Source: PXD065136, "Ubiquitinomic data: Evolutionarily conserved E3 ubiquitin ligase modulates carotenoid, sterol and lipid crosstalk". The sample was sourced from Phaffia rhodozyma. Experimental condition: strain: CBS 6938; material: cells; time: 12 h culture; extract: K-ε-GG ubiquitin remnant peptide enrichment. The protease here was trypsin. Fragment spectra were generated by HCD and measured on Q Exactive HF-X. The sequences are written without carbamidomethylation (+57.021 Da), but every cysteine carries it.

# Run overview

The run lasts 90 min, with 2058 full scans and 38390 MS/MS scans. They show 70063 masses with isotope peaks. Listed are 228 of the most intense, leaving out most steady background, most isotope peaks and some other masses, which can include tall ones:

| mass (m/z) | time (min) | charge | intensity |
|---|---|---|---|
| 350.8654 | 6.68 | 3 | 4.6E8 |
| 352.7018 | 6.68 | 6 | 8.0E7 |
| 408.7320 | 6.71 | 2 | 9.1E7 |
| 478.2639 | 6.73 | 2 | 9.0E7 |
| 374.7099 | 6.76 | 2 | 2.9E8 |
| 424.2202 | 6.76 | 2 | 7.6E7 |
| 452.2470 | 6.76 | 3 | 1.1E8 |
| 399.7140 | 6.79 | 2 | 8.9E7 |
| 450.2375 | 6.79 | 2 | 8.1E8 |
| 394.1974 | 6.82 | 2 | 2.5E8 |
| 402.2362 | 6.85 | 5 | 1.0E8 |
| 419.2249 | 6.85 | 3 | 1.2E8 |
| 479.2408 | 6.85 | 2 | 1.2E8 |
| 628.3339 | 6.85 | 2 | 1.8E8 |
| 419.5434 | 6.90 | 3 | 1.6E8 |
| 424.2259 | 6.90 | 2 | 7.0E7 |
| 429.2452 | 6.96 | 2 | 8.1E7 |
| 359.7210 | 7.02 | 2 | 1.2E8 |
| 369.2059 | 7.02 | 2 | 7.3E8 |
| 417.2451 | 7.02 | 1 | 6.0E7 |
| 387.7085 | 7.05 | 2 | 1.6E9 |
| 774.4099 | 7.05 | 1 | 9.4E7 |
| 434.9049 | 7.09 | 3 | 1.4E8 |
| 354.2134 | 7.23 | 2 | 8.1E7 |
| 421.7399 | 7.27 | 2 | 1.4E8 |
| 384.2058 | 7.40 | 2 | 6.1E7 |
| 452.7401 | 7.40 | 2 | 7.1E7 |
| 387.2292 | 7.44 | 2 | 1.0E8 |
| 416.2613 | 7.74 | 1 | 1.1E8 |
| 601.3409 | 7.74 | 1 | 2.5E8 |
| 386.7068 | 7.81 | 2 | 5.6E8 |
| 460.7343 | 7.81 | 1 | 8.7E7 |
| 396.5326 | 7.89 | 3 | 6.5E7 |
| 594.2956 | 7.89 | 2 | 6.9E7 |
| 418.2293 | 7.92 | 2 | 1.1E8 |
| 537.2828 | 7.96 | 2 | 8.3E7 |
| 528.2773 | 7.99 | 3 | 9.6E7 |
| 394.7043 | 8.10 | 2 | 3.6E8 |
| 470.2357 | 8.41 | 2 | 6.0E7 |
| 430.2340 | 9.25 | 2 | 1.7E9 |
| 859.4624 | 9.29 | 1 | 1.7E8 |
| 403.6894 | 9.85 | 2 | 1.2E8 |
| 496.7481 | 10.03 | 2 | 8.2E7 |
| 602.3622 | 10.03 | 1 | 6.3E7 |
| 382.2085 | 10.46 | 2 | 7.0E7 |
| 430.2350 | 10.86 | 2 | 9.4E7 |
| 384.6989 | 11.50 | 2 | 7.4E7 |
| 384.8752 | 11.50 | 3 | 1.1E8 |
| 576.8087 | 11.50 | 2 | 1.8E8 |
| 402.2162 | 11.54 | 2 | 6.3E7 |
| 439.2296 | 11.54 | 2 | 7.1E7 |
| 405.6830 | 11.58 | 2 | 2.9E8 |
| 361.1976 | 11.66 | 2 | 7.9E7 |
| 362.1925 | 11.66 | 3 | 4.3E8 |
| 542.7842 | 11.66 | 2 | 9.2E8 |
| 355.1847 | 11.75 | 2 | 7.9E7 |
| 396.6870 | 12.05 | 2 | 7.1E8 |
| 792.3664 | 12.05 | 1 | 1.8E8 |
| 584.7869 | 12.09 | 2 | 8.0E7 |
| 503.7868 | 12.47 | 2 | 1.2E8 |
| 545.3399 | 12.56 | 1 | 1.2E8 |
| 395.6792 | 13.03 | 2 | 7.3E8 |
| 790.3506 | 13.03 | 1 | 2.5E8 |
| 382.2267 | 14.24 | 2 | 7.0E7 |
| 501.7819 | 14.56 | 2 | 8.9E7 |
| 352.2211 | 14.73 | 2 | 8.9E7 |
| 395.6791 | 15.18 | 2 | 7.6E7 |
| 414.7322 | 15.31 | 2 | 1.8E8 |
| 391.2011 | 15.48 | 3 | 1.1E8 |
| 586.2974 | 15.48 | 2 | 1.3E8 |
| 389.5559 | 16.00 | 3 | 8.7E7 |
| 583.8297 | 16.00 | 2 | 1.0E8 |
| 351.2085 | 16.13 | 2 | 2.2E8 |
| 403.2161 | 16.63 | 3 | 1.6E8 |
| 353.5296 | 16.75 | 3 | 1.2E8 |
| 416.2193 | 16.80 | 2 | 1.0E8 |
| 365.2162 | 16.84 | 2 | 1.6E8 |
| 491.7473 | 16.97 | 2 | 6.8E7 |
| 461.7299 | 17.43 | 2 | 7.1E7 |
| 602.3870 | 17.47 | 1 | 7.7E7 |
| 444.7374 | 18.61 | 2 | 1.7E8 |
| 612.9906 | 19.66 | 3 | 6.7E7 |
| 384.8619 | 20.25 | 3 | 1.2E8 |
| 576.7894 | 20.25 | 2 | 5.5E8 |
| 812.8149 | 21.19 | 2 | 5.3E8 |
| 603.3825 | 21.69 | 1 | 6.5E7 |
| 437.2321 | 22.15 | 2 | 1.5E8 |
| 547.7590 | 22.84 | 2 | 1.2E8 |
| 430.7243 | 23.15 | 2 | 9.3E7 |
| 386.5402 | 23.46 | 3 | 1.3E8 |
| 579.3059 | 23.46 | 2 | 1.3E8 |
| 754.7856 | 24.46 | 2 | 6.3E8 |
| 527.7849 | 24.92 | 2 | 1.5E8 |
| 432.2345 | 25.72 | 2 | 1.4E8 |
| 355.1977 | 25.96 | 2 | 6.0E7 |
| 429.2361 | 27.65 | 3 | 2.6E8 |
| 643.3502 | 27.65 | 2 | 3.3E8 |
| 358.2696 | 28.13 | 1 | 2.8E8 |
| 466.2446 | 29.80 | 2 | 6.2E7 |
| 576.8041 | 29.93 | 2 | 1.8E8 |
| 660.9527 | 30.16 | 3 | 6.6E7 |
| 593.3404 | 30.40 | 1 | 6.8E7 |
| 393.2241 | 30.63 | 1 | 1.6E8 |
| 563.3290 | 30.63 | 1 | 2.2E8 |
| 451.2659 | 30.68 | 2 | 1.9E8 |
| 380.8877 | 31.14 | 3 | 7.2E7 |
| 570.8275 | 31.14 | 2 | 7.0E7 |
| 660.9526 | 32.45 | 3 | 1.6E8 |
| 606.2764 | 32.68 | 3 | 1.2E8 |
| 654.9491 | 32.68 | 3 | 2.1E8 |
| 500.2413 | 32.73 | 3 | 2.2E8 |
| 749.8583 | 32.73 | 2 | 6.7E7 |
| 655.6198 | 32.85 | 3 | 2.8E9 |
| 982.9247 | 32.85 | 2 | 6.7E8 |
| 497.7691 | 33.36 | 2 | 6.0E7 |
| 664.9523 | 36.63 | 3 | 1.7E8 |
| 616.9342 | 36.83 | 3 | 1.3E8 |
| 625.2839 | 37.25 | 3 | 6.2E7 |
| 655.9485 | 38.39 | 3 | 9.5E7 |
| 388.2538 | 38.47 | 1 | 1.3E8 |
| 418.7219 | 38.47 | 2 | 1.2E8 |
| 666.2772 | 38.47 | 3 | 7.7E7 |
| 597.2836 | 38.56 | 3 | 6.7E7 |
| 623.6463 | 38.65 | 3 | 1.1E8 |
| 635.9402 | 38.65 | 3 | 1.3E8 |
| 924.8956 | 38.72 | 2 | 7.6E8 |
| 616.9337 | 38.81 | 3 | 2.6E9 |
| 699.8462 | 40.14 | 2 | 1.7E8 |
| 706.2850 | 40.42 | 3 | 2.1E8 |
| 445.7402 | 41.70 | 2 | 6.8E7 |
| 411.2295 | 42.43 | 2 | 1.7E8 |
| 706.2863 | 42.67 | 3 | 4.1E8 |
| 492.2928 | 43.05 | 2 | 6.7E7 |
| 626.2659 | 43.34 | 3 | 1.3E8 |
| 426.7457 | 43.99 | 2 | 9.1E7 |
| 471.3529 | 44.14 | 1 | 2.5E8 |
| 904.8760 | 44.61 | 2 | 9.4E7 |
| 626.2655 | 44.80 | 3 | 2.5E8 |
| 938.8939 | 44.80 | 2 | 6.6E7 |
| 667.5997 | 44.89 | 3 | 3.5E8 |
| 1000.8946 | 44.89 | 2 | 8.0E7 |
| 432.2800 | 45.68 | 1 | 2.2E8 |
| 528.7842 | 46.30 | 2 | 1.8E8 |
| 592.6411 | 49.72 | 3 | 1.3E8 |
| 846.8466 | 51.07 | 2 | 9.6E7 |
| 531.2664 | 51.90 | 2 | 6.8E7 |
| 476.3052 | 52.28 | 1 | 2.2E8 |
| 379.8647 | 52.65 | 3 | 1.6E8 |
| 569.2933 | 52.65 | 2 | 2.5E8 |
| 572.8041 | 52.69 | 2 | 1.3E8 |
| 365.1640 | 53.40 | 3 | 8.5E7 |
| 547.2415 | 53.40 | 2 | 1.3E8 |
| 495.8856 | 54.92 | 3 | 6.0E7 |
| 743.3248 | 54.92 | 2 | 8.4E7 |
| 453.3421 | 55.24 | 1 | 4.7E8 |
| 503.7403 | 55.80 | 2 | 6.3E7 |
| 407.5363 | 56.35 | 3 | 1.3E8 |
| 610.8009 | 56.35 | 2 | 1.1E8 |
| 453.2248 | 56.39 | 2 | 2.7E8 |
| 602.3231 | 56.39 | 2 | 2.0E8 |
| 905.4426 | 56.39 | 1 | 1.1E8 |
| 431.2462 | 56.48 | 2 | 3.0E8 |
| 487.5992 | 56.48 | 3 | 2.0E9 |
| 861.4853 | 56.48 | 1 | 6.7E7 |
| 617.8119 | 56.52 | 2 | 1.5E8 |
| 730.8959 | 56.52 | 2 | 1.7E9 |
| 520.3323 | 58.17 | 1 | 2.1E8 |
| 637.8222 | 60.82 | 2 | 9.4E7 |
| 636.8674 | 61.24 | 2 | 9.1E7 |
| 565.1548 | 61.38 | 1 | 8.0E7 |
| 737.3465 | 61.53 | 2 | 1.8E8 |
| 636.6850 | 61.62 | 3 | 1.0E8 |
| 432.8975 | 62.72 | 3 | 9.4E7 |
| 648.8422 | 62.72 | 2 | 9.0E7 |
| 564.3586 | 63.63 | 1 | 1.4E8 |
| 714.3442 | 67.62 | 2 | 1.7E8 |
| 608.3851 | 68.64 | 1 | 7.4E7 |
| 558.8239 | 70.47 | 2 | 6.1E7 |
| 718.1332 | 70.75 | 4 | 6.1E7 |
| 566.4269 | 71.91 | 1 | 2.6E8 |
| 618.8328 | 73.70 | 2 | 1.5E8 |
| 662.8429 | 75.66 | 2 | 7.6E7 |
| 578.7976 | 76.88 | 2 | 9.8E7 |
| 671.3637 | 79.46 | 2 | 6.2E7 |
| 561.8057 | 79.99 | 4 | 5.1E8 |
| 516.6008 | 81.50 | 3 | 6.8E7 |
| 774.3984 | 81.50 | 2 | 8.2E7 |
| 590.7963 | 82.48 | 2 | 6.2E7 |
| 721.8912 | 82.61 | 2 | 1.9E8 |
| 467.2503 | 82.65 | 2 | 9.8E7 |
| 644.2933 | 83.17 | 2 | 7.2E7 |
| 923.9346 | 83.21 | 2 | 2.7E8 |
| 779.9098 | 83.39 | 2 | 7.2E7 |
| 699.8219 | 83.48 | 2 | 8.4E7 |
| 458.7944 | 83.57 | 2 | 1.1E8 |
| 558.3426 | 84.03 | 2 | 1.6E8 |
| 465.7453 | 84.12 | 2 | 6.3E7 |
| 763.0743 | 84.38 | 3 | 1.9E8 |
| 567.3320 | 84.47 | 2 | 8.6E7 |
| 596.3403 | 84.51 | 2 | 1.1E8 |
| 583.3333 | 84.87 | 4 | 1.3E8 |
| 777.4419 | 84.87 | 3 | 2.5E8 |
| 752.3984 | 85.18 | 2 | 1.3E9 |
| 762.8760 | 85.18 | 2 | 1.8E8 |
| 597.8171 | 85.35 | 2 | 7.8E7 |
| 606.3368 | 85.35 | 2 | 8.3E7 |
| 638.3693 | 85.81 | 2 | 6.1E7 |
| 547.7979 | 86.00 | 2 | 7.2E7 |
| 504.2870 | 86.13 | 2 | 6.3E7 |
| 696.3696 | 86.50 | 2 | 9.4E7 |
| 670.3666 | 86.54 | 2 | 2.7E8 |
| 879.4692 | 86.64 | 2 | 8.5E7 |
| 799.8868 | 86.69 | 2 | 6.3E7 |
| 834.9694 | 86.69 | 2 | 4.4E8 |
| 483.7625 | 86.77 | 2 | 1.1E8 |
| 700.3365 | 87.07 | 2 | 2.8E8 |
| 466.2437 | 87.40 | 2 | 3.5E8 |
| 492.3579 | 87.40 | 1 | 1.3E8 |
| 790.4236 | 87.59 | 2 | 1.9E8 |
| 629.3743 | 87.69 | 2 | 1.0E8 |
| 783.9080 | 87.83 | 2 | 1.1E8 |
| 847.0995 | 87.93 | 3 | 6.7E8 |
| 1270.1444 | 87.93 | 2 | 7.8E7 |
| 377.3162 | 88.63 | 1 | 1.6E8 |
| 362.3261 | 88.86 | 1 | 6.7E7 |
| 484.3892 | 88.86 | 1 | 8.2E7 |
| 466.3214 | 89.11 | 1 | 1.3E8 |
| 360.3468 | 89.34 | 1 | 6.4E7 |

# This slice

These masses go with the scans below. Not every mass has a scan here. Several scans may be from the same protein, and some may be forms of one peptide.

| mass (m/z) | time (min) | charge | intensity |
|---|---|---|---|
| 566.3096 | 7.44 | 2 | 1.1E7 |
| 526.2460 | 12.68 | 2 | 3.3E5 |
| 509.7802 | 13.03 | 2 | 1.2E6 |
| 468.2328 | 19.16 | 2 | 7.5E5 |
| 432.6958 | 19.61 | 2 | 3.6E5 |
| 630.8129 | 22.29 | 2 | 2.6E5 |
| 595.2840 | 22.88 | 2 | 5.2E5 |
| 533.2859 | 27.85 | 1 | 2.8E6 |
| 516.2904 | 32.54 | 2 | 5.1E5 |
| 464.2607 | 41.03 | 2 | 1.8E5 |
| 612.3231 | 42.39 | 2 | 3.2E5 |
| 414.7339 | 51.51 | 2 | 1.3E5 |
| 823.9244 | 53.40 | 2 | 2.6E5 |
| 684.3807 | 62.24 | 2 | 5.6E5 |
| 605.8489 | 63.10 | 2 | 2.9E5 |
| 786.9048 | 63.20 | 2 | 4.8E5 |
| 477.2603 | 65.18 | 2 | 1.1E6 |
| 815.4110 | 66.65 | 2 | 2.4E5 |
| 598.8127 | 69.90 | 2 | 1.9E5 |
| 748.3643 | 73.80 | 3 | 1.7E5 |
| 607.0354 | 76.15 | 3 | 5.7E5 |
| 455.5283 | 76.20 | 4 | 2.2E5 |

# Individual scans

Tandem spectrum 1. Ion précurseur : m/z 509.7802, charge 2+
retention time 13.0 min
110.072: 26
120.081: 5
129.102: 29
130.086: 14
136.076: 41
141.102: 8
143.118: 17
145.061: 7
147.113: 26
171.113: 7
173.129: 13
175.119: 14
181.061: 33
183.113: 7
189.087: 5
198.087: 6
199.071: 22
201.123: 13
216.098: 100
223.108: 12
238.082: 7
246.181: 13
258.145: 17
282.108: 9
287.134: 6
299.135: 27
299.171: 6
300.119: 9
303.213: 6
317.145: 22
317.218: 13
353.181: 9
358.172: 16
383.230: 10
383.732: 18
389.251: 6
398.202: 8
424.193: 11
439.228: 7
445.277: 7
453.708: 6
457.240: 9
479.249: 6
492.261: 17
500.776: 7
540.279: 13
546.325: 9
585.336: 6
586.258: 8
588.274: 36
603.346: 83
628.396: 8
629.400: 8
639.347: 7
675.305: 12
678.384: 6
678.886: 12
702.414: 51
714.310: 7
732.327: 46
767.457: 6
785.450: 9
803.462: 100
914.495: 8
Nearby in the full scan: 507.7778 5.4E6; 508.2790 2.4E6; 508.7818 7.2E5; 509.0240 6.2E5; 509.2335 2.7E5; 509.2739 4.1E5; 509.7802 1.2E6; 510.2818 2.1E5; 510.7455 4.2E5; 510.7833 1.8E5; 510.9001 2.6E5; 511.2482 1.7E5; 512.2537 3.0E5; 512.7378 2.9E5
Plausible peptides: {"SQTVGTQAVK": "high"}
From: Ricin B lectin domain-containing protein (A0A0F7SU53, Phaffia rhodozyma)
Fragment matches: 129.102: y1-H2O+; 130.086: y1-NH3+; 143.118: int AV-CO; 147.113: y1+; 171.113: int AV; 173.129: int TV-CO; 183.113: int TV-H2O; 198.087: b2-H2O+; 199.071: b2-NH3+; 201.123: int TV; 216.098: b2+; 246.181: y2+; 258.145: int TVG; 287.134: int GTQ; 299.135: b3-H2O+; 299.171: int QAV; 300.119: b3-NH3+; 317.145: b3+; 317.218: y3+; 358.172: int GTQA; 398.202: b4-H2O+; 445.277: y4+; 500.776: precursor-H2O++; 546.325: y5+; 585.336: y6-H2O+; 603.346: y6+; 702.414: y7+; 785.450: y8-H2O+; 803.462: y8+; 914.495: y9-NH3+

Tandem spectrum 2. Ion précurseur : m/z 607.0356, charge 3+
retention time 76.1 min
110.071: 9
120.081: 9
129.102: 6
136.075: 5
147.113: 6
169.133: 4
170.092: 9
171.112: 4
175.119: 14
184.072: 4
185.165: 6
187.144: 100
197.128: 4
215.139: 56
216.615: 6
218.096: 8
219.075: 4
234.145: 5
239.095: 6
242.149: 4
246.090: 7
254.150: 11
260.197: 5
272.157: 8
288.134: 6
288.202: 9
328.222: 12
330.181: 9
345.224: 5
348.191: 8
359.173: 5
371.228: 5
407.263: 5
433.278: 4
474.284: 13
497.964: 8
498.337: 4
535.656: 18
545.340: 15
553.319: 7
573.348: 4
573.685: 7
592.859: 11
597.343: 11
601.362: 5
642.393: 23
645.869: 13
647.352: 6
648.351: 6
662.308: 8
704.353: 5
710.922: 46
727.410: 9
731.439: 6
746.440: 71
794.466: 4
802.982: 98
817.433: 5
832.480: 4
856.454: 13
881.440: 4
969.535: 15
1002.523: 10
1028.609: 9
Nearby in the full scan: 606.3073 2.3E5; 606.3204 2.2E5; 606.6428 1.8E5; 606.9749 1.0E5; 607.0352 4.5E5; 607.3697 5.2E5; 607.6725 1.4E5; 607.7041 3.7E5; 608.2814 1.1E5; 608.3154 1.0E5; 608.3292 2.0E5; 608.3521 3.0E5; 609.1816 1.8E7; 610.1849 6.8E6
Plausible peptides: {"TLLAHVRPVTSVSILGR": "high"}
From: WD40 repeat-containing protein (A0A0F7SEN4, Phaffia rhodozyma)
Fragment matches: 110.071: Imm-H; 171.112: int LG; 175.119: y1+; 187.144: a2+; 197.128: b2-H2O+; 215.139: b2+; 328.222: b3+; 345.224: y3+; 371.228: int SILG; 497.964: y14+++; 535.656: y15+++; 545.340: y5+; 592.859: y11++; 601.362: precursor-NH3+++; 642.393: y12++; 710.922: y13++; 731.439: y7+; 746.440: y14++; 794.466: y15-NH3++; 802.982: y15++; 832.480: y8+; 1028.609: y10+
Likely interfering peptide: NMLENDILPR, 2+, precursor 607.81. Ions: 246.090: b2+; 359.173: b3+; 498.337: y4+; 727.410: y6+; 856.454: y7+; 969.535: y8+

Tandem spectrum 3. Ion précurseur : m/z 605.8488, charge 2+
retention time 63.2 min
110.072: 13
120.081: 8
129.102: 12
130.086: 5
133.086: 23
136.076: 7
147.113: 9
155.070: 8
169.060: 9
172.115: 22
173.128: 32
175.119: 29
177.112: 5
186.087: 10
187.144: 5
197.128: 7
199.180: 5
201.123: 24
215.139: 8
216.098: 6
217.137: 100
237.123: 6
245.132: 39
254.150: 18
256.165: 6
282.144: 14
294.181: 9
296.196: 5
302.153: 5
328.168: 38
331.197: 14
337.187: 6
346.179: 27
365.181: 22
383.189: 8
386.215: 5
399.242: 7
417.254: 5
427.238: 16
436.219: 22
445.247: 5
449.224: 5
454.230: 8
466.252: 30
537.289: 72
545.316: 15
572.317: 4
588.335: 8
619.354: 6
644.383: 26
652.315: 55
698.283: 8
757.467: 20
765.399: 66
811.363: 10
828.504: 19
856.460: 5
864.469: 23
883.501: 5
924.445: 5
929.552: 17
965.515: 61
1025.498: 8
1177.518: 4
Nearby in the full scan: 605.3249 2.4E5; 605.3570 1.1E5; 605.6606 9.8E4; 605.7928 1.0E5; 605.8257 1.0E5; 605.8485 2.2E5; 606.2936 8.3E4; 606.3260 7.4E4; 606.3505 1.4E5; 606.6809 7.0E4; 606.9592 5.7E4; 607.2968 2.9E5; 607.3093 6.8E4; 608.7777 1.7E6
Plausible peptides: {"GVVVGNLSVPGGR": "low"}
From: WD40 repeat-containing protein (A0A0F7SEN4, Phaffia rhodozyma), if the peptide is right
Fragment matches: 129.102: a2+; 175.119: y1+; 256.165: b3+; 386.215: y4+; 572.317: y6+; 856.460: y9+
Likely interfering peptide: GQTLLCEDFK, 2+, precursor 605.79. Ions: 147.113: y1+; 186.087: b2+; 294.181: y2+; 698.283: y5+; 811.363: y6+; 924.445: y7+; 1025.498: y8+

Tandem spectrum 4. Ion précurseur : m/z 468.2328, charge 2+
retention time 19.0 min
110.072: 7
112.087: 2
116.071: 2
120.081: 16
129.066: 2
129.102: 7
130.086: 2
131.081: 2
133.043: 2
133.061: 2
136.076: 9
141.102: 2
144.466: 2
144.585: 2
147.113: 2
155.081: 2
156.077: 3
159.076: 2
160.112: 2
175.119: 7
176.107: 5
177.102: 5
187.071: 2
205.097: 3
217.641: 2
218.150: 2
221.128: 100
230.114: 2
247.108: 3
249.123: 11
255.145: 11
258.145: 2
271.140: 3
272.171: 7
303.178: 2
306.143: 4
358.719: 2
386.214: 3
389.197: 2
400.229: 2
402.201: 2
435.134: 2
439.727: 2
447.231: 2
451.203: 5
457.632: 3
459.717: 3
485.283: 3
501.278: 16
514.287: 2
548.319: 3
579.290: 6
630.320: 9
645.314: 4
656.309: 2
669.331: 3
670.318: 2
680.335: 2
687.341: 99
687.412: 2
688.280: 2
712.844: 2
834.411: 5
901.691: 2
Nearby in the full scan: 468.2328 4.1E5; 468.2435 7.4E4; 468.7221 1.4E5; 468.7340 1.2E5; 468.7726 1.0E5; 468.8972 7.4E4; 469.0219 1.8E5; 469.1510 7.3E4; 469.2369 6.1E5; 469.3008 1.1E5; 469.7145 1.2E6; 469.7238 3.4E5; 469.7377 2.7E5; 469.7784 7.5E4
Plausible peptides: {"TFGETQPR": "high"}
From: CDP-diacylglycerol--glycerol-3-phosphate 3-phosphatidyltransferase (A0A0F7SRG0, Phaffia rhodozyma)
Fragment matches: 112.087: Imm-R-NH3; 120.081: Imm-F; 159.076: int GE-CO; 175.119: y1+; 177.102: int FG-CO; 187.071: int GE; 205.097: int FG; 221.128: a2+; 230.114: int TQ; 249.123: b2+; 255.145: y2-NH3+; 272.171: y2+; 306.143: b3+; 400.229: y3+; 459.717: precursor-NH3++; 501.278: y4+; 630.320: y5+; 669.331: y6-H2O+; 670.318: y6-NH3+; 687.341: y6+; 834.411: y7+

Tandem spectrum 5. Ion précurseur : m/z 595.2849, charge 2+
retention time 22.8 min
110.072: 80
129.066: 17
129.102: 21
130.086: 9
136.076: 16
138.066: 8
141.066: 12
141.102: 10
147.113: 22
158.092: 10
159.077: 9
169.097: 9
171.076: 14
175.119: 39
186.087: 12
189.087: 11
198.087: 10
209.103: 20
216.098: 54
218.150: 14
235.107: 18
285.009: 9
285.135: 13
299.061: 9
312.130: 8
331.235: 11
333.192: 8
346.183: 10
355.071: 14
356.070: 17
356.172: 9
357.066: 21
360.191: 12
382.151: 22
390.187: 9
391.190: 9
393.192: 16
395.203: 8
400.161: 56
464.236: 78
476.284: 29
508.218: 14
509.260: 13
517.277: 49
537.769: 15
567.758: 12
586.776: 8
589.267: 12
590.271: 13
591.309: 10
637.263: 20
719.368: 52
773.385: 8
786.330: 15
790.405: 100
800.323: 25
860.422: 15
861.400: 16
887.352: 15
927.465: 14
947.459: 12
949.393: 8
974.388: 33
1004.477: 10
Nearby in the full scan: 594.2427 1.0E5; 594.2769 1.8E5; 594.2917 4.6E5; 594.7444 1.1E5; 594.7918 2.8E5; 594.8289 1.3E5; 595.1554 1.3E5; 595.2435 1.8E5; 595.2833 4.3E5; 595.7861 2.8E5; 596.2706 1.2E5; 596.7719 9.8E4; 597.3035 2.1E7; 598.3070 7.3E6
Plausible peptides: {"DFHAQDTTVR": "high"}
From: histidine--tRNA ligase (A0A0F7SLN7, Phaffia rhodozyma)
Fragment matches: 110.072: Imm-H; 158.092: y1-NH3+; 175.119: y1+; 209.103: int HA; 235.107: a2+; 285.135: int FH; 356.172: int FHA; 360.191: y6++; 382.151: b3-H2O+; 400.161: b3+; 464.236: y8++; 476.284: y4+; 537.769: y9++; 586.776: precursor-NH3++; 591.309: y5+; 719.368: y6+; 773.385: y7-NH3+; 790.405: y7+; 927.465: y8+

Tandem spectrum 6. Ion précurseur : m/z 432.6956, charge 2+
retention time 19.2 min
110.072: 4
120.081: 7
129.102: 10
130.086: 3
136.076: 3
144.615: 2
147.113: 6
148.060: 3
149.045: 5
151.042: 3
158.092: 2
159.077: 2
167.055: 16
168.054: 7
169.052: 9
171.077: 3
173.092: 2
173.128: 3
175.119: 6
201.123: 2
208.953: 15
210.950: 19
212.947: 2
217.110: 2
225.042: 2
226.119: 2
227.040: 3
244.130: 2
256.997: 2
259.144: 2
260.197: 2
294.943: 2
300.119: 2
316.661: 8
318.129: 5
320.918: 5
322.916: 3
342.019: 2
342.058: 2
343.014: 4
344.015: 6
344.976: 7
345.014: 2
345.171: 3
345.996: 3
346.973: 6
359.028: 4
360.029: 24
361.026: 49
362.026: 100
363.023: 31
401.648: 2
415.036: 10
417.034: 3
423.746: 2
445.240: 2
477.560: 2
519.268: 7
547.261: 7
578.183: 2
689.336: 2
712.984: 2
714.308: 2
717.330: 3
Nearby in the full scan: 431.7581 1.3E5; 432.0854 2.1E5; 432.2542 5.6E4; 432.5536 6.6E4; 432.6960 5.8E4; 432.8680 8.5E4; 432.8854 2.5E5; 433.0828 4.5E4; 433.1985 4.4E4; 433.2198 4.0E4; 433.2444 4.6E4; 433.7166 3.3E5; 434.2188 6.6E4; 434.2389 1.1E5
Plausible peptides: no reliable match

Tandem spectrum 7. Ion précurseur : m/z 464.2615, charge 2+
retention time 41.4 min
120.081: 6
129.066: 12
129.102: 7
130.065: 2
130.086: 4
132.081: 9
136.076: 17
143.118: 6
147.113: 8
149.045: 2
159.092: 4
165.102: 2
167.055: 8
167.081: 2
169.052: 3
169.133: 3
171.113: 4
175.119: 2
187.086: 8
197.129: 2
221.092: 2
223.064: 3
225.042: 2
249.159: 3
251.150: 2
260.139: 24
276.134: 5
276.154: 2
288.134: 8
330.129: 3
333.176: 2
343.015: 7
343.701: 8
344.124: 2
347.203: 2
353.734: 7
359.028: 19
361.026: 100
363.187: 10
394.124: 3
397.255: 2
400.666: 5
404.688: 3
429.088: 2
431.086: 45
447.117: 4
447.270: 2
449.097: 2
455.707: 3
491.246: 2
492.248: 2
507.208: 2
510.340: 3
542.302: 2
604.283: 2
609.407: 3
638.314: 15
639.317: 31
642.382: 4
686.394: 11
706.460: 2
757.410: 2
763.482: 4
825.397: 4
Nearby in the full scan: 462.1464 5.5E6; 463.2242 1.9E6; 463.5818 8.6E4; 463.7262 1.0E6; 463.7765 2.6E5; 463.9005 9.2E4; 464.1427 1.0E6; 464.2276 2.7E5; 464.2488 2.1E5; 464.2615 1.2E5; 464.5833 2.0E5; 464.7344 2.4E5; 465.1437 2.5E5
Plausible peptides: {"GLDPVIADK": "fairly high"}
From: histidine--tRNA ligase (A0A0F7SLN7, Phaffia rhodozyma)
Fragment matches: 129.102: y1-H2O+; 130.086: y1-NH3+; 143.118: a2+; 147.113: y1+; 171.113: b2+; 333.176: y3+; 642.382: y6+; 757.410: y7+
Likely interfering peptide: YGPVLHIK, 2+, precursor 463.78. Ions: 221.092: b2+; 397.255: y3+; 510.340: y4+; 609.407: y5+; 706.460: y6+; 763.482: y7+

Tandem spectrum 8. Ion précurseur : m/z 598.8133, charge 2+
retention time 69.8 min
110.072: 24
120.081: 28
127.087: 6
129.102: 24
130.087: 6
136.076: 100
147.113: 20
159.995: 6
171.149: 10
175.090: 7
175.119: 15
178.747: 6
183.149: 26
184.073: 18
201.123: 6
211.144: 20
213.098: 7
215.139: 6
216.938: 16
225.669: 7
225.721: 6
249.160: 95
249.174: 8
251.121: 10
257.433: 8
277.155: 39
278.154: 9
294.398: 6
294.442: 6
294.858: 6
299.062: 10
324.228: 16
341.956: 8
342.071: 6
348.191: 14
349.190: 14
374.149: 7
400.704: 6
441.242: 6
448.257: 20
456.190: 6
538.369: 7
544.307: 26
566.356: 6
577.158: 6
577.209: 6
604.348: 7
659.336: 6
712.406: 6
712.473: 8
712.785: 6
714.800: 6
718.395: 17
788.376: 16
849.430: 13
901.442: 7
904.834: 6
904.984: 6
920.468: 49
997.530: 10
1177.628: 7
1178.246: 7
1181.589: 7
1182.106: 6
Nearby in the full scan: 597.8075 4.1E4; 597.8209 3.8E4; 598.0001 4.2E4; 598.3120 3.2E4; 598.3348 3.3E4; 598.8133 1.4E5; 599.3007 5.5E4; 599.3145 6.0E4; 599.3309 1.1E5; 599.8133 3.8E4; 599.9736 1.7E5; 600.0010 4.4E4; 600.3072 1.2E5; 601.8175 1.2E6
Plausible peptides: {"YLAMNGVVAMK": "high"}
From: histidine--tRNA ligase (A0A0F7SLN7, Phaffia rhodozyma)
Fragment matches: 129.102: y1-H2O+; 130.087: y1-NH3+; 136.076: Imm-Y; 147.113: y1+; 249.160: a2+; 277.155: b2+; 278.154: y2+; 348.191: b3+; 349.190: y3+; 374.149: int AMNG; 448.257: y4+; 604.348: y6+; 718.395: y7+; 849.430: y8+; 920.468: y9+

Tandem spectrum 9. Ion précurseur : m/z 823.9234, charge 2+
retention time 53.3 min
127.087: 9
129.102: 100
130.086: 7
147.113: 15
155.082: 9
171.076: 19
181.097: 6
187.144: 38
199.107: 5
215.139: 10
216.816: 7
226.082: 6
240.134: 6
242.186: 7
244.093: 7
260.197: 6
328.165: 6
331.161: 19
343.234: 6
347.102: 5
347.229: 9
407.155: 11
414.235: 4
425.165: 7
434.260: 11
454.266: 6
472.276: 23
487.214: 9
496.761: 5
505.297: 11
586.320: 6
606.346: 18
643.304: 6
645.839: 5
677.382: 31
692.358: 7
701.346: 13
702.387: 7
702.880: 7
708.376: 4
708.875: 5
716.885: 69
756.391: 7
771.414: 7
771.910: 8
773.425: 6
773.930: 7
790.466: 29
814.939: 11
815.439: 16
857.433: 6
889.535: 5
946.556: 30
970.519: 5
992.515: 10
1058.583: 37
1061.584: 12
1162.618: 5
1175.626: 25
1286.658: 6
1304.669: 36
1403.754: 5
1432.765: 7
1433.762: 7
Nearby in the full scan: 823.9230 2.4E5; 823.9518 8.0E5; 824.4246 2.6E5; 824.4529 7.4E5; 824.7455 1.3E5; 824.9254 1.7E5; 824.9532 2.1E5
Plausible peptides: {"QDPTFPAVVSEK[+114.0429]SK": "fairly high"}
From: 26S proteasome regulatory subunit 6B homolog (A0A0F7SF97, Phaffia rhodozyma)
Fragment matches: 129.102: y1-H2O+; 130.086: y1-NH3+; 147.113: y1+; 226.082: b2-H2O+; 244.093: b2+; 425.165: b4-NH3+; 692.358: y5+; 1058.583: y9+; 1403.754: y12+
Likely interfering peptide: TLKENDGVIATASSLK, 2+, precursor 823.95. Ions: 215.139: b2+; 260.197: y2+; 343.234: b3+; 347.229: y3+; 434.260: y4+; 472.276: b4+; 505.297: y5+; 586.320: b5+; 606.346: y6+; 677.382: y7+; 701.346: b6+; 790.466: y8+; 857.433: b8+; 889.535: y9+; 946.556: y10+; 970.519: b9+; 1061.584: y11+; 1175.626: y12+; 1304.669: y13+; 1432.765: y14+

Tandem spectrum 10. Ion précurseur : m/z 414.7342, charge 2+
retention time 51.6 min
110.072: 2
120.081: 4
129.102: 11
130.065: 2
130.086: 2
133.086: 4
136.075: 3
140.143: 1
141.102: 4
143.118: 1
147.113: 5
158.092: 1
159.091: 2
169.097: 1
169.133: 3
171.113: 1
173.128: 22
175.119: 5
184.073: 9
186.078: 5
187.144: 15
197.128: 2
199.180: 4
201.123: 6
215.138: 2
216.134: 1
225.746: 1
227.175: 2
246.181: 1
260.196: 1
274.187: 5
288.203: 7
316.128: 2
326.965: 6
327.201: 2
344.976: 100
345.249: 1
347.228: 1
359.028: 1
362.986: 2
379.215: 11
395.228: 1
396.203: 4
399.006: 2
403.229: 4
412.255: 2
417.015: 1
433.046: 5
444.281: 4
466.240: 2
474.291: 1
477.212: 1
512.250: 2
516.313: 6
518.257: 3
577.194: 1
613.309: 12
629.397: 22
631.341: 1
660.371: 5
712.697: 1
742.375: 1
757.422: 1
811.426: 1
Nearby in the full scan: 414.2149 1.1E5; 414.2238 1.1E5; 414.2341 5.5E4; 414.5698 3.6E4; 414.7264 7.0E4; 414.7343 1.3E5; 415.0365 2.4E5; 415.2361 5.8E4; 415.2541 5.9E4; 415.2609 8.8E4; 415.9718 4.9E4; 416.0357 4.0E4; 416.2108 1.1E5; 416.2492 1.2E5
Plausible peptides: {"APWEVVK": "fairly high"}
From: histidine--tRNA ligase (A0A0F7SLN7, Phaffia rhodozyma)
Fragment matches: 129.102: y1-H2O+; 130.086: y1-NH3+; 141.102: a2+; 147.113: y1+; 159.091: Imm-W; 169.097: b2+; 246.181: y2+; 345.249: y3+; 379.215: y6++; 474.291: y4+; 660.371: y5+; 757.422: y6+

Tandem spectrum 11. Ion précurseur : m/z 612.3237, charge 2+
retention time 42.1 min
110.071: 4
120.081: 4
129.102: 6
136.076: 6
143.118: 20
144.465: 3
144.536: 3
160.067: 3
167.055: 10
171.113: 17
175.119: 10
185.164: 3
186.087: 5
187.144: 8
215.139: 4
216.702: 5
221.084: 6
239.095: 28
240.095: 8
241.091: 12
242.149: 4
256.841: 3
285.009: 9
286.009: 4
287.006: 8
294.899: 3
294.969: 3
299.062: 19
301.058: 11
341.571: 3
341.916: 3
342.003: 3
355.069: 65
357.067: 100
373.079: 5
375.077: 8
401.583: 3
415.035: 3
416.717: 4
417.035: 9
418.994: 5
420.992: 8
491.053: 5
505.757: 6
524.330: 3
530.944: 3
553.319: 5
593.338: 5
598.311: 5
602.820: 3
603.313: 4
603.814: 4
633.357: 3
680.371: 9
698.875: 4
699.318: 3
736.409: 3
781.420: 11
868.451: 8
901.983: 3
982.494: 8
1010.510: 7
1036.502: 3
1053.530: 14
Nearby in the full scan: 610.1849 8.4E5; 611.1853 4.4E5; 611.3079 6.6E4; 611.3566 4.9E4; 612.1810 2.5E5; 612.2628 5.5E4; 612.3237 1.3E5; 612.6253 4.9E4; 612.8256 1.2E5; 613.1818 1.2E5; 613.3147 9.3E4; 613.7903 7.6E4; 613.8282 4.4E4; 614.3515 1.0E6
Plausible peptides: {"AVANSTSASFIR": "high"}
From: 26S proteasome regulatory subunit 6B homolog (A0A0F7SF97, Phaffia rhodozyma)
Fragment matches: 120.081: Imm-F; 143.118: a2+; 171.113: b2+; 175.119: y1+; 242.149: b3+; 593.338: y5+; 603.313: precursor-H2O++; 603.814: precursor-NH3++; 680.371: y6+; 781.420: y7+; 868.451: y8+; 982.494: y9+; 1036.502: y10-NH3+; 1053.530: y10+

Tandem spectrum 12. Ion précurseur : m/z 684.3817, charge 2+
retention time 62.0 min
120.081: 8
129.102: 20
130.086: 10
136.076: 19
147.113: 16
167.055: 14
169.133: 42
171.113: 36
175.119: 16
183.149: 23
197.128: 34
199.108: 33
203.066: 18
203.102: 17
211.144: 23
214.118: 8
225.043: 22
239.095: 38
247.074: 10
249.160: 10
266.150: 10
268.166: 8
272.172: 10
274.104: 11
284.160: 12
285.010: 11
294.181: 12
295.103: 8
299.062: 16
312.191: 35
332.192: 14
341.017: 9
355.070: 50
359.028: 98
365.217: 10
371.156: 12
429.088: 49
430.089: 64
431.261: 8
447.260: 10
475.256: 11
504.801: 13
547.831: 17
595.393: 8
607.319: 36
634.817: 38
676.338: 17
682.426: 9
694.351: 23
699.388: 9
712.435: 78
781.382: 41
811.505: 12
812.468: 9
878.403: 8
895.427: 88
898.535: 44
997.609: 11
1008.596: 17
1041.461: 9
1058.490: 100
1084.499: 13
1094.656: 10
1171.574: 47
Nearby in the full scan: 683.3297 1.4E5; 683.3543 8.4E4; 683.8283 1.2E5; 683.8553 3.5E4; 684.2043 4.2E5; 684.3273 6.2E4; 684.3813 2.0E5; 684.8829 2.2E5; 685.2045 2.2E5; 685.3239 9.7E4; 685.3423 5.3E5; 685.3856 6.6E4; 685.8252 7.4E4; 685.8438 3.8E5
Plausible peptides: {"SDAPVSVPLAVGQK": "high"}
From: histidine--tRNA ligase (A0A0F7SLN7, Phaffia rhodozyma)
Fragment matches: 129.102: y1-H2O+; 130.086: y1-NH3+; 147.113: y1+; 203.066: b2+; 274.104: b3+; 332.192: y3+; 371.156: b4+; 431.261: y4+; 547.831: y11++; 712.435: y7+; 811.505: y8+; 898.535: y9+; 997.609: y10+; 1094.656: y11+
Likely interfering peptide: TPLYNSSPFTSR, 2+, precursor 685.34. Ions: 175.119: y1+; 199.108: b2+; 312.191: b3+; 475.256: b4+; 607.319: y5+; 694.351: y6+; 781.382: y7+; 895.427: y8+; 1058.490: y9+; 1171.574: y10+

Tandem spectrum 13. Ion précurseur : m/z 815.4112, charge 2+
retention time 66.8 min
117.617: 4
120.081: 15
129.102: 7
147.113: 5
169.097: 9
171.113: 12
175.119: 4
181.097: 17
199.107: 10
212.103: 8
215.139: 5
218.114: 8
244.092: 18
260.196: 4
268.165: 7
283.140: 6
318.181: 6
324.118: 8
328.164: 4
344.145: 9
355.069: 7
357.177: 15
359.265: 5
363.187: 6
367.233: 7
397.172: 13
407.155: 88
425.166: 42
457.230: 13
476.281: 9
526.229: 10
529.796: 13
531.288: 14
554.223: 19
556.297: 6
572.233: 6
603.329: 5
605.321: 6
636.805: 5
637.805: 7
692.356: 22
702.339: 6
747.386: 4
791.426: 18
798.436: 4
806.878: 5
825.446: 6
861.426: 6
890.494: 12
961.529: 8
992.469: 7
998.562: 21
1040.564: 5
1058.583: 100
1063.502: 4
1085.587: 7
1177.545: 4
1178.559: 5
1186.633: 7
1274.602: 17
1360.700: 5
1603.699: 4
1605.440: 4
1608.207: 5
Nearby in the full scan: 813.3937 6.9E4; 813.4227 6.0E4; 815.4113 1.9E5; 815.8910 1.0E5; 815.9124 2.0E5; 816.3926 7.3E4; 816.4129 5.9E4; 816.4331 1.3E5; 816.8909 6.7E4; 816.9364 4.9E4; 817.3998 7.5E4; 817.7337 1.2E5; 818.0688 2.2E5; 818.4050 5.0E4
Against scan 9, the neutral mass is about 17.02 Da lighter. Shared peaks include scan 9's y1+, y5+ and y9+.
Plausible peptides: {"[-17.0265]-QDPTFPAVVSEK[+114.0429]SK": "high"}
From: 26S proteasome regulatory subunit 6B homolog (A0A0F7SF97, Phaffia rhodozyma)
Fragment matches: 120.081: Imm-F; 129.102: y1-H2O+; 147.113: y1+; 169.097: int PA; 171.113: int AV; 181.097: int PT-H2O; 199.107: int PT; 268.165: int PAV; 324.118: b3+; 367.233: int PAVV; 397.172: a4+; 407.155: b4-H2O+; 425.166: b4+; 476.281: y3+; 529.796: y9++; 554.223: b5-H2O+; 572.233: b5+; 603.329: y10++; 605.321: y4+; 692.356: y5+; 791.426: y6+; 890.494: y7+; 961.529: y8+; 1040.564: y9-H2O+; 1058.583: y9+
Likely interfering peptide: QDLPNAMNAAEITDK, 2+, precursor 815.89. Ions: 244.092: b2+; 357.177: b3+; 363.187: y3+; 747.386: y7+; 861.426: y8+; 992.469: y9+; 1063.502: y10+; 1177.545: y11+; 1274.602: y12+

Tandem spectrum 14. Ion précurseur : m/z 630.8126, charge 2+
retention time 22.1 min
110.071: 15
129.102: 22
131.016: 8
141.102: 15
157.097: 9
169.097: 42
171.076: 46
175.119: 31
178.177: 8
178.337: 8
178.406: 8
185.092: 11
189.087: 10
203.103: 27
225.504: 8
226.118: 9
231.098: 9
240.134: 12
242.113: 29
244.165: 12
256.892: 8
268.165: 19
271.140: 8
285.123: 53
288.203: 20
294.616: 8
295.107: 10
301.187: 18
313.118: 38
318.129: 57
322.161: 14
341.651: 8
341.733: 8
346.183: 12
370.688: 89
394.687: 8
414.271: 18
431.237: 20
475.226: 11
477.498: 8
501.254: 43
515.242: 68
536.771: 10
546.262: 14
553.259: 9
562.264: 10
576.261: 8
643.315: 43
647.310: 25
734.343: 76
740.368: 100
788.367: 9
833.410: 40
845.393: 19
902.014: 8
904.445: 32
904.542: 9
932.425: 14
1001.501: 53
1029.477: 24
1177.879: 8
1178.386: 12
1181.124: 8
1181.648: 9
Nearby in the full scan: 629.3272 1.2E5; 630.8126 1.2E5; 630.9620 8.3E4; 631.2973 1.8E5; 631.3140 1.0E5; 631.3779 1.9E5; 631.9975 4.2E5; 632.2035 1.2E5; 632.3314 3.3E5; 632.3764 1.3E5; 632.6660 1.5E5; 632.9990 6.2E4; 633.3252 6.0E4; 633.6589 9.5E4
Plausible peptides: {"TSAPAVSTAEGGGR": "high"}
From: TRAPP II complex, Trs65 (A0A0F7SQZ6, Phaffia rhodozyma)
Fragment matches: 171.076: b2-H2O+; 175.119: y1+; 189.087: b2+; 240.134: int APA; 242.113: b3-H2O+; 268.165: int PAV; 346.183: y4+; 475.226: y5+; 501.254: y11++; 536.771: y12++; 546.262: y6+; 647.310: y7+; 734.343: y8+; 833.410: y9+; 904.445: y10+; 1001.501: y11+; 1029.477: b12+

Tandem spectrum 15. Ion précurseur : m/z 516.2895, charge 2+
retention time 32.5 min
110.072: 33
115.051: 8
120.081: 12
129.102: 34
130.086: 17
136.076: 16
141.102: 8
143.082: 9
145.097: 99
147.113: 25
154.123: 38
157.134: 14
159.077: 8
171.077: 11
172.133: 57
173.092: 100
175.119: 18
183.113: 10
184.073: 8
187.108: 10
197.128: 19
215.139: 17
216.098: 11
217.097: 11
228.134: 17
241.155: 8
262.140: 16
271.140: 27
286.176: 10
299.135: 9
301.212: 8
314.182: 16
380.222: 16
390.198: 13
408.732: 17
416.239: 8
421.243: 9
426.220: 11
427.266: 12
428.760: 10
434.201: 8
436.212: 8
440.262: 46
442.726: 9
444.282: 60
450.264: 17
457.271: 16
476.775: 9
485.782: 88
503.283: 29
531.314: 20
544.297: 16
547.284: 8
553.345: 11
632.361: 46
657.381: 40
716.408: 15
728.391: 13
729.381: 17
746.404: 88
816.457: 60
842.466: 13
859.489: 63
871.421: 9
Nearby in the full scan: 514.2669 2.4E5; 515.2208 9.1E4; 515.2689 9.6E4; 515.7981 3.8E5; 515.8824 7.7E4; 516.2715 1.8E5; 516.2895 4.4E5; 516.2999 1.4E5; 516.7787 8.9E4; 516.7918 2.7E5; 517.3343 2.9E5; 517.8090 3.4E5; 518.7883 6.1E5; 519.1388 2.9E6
Plausible peptides: {"TALNTSPSLK": "high"}
From: CDP-diacylglycerol--glycerol-3-phosphate 3-phosphatidyltransferase (A0A0F7SRG0, Phaffia rhodozyma)
Fragment matches: 129.102: y1-H2O+; 130.086: y1-NH3+; 145.097: a2+; 147.113: y1+; 173.092: b2+; 286.176: b3+; 421.243: y8-H2O++; 444.282: y4+; 531.314: y5+; 632.361: y6+; 728.391: y7-H2O+; 729.381: y7-NH3+; 746.404: y7+; 842.466: y8-NH3+; 859.489: y8+
Likely interfering peptide: TGGTYIPPAR, 2+, precursor 516.78. Ions: 159.077: b2+; 175.119: y1+; 216.098: b3+; 440.262: y4+; 553.345: y5+; 716.408: y6+

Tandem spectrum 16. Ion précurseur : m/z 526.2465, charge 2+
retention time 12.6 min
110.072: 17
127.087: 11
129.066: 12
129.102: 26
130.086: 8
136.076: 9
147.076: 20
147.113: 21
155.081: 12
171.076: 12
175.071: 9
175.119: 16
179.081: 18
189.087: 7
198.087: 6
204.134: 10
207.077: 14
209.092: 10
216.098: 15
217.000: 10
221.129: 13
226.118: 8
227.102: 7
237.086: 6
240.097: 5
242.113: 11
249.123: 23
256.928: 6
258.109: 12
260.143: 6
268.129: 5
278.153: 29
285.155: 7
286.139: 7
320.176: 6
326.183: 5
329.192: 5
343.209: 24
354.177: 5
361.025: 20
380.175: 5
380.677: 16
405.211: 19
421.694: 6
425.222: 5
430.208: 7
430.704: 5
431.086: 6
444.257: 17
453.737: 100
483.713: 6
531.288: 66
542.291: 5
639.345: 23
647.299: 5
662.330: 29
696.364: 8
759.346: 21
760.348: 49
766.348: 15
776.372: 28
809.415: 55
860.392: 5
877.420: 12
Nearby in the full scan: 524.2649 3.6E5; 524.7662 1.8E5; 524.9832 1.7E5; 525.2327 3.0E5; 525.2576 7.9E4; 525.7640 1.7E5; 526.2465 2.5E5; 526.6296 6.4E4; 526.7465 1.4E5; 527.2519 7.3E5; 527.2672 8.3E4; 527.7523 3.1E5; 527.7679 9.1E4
Plausible peptides: {"SSTNMSTPAR": "high"}
From: WD40 repeat-containing protein (A0A0F7SEN4, Phaffia rhodozyma)
Fragment matches: 147.076: a2+; 175.071: b2+; 175.119: y1+; 258.109: b3-H2O+; 268.129: int STP-H2O; 286.139: int STP; 326.183: y3-NH3+; 343.209: y3+; 380.175: y7-NH3++; 430.208: y8-H2O++; 430.704: y8-NH3++; 444.257: y4+; 531.288: y5+; 662.330: y6+; 759.346: y7-NH3+; 776.372: y7+; 860.392: y8-NH3+; 877.420: y8+

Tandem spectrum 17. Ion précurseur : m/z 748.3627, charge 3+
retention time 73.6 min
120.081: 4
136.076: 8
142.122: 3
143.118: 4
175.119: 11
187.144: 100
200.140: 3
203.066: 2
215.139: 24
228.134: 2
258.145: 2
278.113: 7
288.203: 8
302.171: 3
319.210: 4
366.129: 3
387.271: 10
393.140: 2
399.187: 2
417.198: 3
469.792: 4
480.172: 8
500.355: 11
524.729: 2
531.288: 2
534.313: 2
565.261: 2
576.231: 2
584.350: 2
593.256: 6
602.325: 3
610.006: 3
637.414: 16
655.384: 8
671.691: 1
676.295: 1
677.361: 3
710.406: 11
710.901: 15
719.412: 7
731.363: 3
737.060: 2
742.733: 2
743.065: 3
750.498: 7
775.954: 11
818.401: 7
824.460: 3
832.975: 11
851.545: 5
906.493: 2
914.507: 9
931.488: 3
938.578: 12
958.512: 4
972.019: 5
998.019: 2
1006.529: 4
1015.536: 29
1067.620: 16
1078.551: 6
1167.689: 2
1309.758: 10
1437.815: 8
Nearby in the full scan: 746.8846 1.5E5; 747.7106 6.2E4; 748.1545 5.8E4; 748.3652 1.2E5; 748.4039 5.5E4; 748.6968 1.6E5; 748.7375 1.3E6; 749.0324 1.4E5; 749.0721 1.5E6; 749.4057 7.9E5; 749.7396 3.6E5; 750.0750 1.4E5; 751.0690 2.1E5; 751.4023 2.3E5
Plausible peptides: {"TTGTSSSTQQSVFLSEANIER": "fairly high"}
From: ABC (ATP binding cassette) 1 protein (A0A0F7SNF0, Phaffia rhodozyma)
Fragment matches: 120.081: Imm-F; 175.119: y1+; 531.288: y4+; 602.325: y5+; 731.363: y6+; 818.401: y7+; 931.488: y8+; 1078.551: y9+

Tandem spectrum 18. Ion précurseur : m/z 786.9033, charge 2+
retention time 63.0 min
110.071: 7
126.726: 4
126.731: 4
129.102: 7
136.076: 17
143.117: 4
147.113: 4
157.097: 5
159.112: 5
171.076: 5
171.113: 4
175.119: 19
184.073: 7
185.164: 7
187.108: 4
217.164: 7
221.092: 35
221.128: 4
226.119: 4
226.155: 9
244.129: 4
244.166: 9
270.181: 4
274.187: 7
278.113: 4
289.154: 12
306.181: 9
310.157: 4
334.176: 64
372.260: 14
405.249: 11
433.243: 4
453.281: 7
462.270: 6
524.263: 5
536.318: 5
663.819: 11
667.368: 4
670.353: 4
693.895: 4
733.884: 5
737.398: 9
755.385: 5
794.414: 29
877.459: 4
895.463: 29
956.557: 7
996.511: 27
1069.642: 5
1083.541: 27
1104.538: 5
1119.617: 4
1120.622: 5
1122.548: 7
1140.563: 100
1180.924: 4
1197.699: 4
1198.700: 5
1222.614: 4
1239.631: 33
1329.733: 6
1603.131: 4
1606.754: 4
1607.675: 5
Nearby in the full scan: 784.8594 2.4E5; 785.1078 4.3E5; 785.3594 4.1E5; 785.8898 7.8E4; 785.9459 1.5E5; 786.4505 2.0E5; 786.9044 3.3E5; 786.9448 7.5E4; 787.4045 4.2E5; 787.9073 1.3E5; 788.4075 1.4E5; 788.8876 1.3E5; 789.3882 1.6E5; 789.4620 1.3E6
Plausible peptides: {"YGIVGSTTGSNYVVR": "high"}
From: 26S proteasome regulatory subunit 6B homolog (A0A0F7SF97, Phaffia rhodozyma)
Fragment matches: 129.102: int VG-CO; 136.076: Imm-Y; 143.117: int GI-CO; 157.097: int VG; 171.113: int GI; 175.119: y1+; 221.092: b2+; 226.119: int VGS-H2O; 244.129: int VGS; 270.181: int GIV; 274.187: y2+; 278.113: int NY; 306.181: a3+; 334.176: b3+; 405.249: a4+; 433.243: b4+; 536.318: y4+; 737.398: y6+; 794.414: y7+; 877.459: y8-H2O+; 895.463: y8+; 996.511: y9+; 1083.541: y10+; 1122.548: y11-H2O+; 1140.563: y11+; 1222.614: y12-NH3+; 1239.631: y12+

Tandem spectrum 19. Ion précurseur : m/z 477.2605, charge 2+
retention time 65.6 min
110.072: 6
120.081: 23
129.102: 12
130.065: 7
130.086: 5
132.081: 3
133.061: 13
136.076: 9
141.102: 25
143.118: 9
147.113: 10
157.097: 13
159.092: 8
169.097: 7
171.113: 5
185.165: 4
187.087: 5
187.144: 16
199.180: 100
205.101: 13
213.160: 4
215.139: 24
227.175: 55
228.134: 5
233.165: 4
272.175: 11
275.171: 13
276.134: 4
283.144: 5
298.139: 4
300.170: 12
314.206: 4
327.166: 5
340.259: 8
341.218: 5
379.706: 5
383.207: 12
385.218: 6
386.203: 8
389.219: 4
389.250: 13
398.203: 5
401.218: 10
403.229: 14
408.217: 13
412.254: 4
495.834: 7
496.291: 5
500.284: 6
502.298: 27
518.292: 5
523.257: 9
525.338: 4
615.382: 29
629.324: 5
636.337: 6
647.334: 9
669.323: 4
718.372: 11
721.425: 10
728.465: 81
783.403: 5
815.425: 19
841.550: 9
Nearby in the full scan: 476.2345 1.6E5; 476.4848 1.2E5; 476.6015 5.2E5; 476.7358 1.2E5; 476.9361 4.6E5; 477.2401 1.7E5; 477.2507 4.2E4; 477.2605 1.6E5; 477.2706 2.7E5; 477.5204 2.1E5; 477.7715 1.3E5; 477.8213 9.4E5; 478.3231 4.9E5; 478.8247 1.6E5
Plausible peptides: {"GLFLGSTMK": "fairly high"}
From: ABC (ATP binding cassette) 1 protein (A0A0F7SNF0, Phaffia rhodozyma)
Fragment matches: 120.081: Imm-F; 129.102: y1-H2O+; 130.086: y1-NH3+; 143.118: a2+; 147.113: y1+; 171.113: b2+; 300.170: b3-H2O+; 523.257: y5+; 636.337: y6+; 783.403: y7+
Likely interfering peptide: IILLVQAGK, 2+, precursor 477.82. Ions: 227.175: b2+; 275.171: y3+; 340.259: b3+; 403.229: y4+; 502.298: y5+; 615.382: y6+; 728.465: y7+; 841.550: y8+

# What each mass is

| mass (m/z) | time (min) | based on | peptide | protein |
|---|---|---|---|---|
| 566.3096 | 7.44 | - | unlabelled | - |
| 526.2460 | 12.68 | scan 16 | SSTNMSTPAR | WD40 repeat-containing protein (A0A0F7SEN4) |
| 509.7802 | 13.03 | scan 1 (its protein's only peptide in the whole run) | SQTVGTQAVK | Ricin B lectin domain-containing protein (A0A0F7SU53) (rests on one peptide) |
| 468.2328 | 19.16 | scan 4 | TFGETQPR | CDP-diacylglycerol--glycerol-3-phosphate 3-phosphatidyltransferase (A0A0F7SRG0) |
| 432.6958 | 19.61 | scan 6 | unlabelled | - |
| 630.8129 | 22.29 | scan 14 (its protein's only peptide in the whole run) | TSAPAVSTAEGGGR | TRAPP II complex, Trs65 (A0A0F7SQZ6) (rests on one peptide) |
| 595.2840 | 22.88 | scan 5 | DFHAQDTTVR | histidine--tRNA ligase (A0A0F7SLN7) |
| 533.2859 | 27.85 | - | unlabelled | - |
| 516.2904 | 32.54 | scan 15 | TALNTSPSLK | CDP-diacylglycerol--glycerol-3-phosphate 3-phosphatidyltransferase (A0A0F7SRG0) |
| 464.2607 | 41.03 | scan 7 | GLDPVIADK | histidine--tRNA ligase (A0A0F7SLN7) |
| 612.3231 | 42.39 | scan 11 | AVANSTSASFIR | 26S proteasome regulatory subunit 6B homolog (A0A0F7SF97) |
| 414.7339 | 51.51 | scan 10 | APWEVVK | histidine--tRNA ligase (A0A0F7SLN7) |
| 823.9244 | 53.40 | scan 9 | QDPTFPAVVSEK[+114.0429]SK | 26S proteasome regulatory subunit 6B homolog (A0A0F7SF97) |
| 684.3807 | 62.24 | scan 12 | SDAPVSVPLAVGQK | histidine--tRNA ligase (A0A0F7SLN7) |
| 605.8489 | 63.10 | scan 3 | GVVVGNLSVPGGR (only a guess) | WD40 repeat-containing protein (A0A0F7SEN4), if the peptide is right |
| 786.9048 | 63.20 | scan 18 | YGIVGSTTGSNYVVR | 26S proteasome regulatory subunit 6B homolog (A0A0F7SF97) |
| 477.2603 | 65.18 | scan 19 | GLFLGSTMK | ABC (ATP binding cassette) 1 protein (A0A0F7SNF0) |
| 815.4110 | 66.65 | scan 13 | [-17.0265]-QDPTFPAVVSEK[+114.0429]SK | 26S proteasome regulatory subunit 6B homolog (A0A0F7SF97) |
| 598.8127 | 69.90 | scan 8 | YLAMNGVVAMK | histidine--tRNA ligase (A0A0F7SLN7) |
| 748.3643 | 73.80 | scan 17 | TTGTSSSTQQSVFLSEANIER | ABC (ATP binding cassette) 1 protein (A0A0F7SNF0) |
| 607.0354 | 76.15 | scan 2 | TLLAHVRPVTSVSILGR | WD40 repeat-containing protein (A0A0F7SEN4) |
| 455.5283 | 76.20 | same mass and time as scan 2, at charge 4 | TLLAHVRPVTSVSILGR | WD40 repeat-containing protein (A0A0F7SEN4) |

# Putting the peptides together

- Scans 2 and 16: 2 peptides of WD40 repeat-containing protein (A0A0F7SEN4, Phaffia rhodozyma). These scans cover residues 186-212 of its 460 residues. Scan 3 may belong here too.
- Scans 4 and 15: 2 peptides of CDP-diacylglycerol--glycerol-3-phosphate 3-phosphatidyltransferase (A0A0F7SRG0, Phaffia rhodozyma). These scans cover residues 73-80 and 132-141 of its 522 residues.
- Scans 5, 7, 8, 10 and 12: 5 peptides of histidine--tRNA ligase (A0A0F7SLN7, Phaffia rhodozyma). These scans cover residues 84-97, 120-129, 194-204, 300-306 and 314-322 of its 623 residues.
- Scans 9, 11, 13 and 18: 3 peptides of 26S proteasome regulatory subunit 6B homolog (A0A0F7SF97, Phaffia rhodozyma). These scans cover residues 11-24, 96-110 and 214-225 of its 414 residues.
- Scans 17 and 19: 2 peptides of ABC (ATP binding cassette) 1 protein (A0A0F7SNF0, Phaffia rhodozyma). These scans cover residues 262-282 and 417-425 of its 678 residues.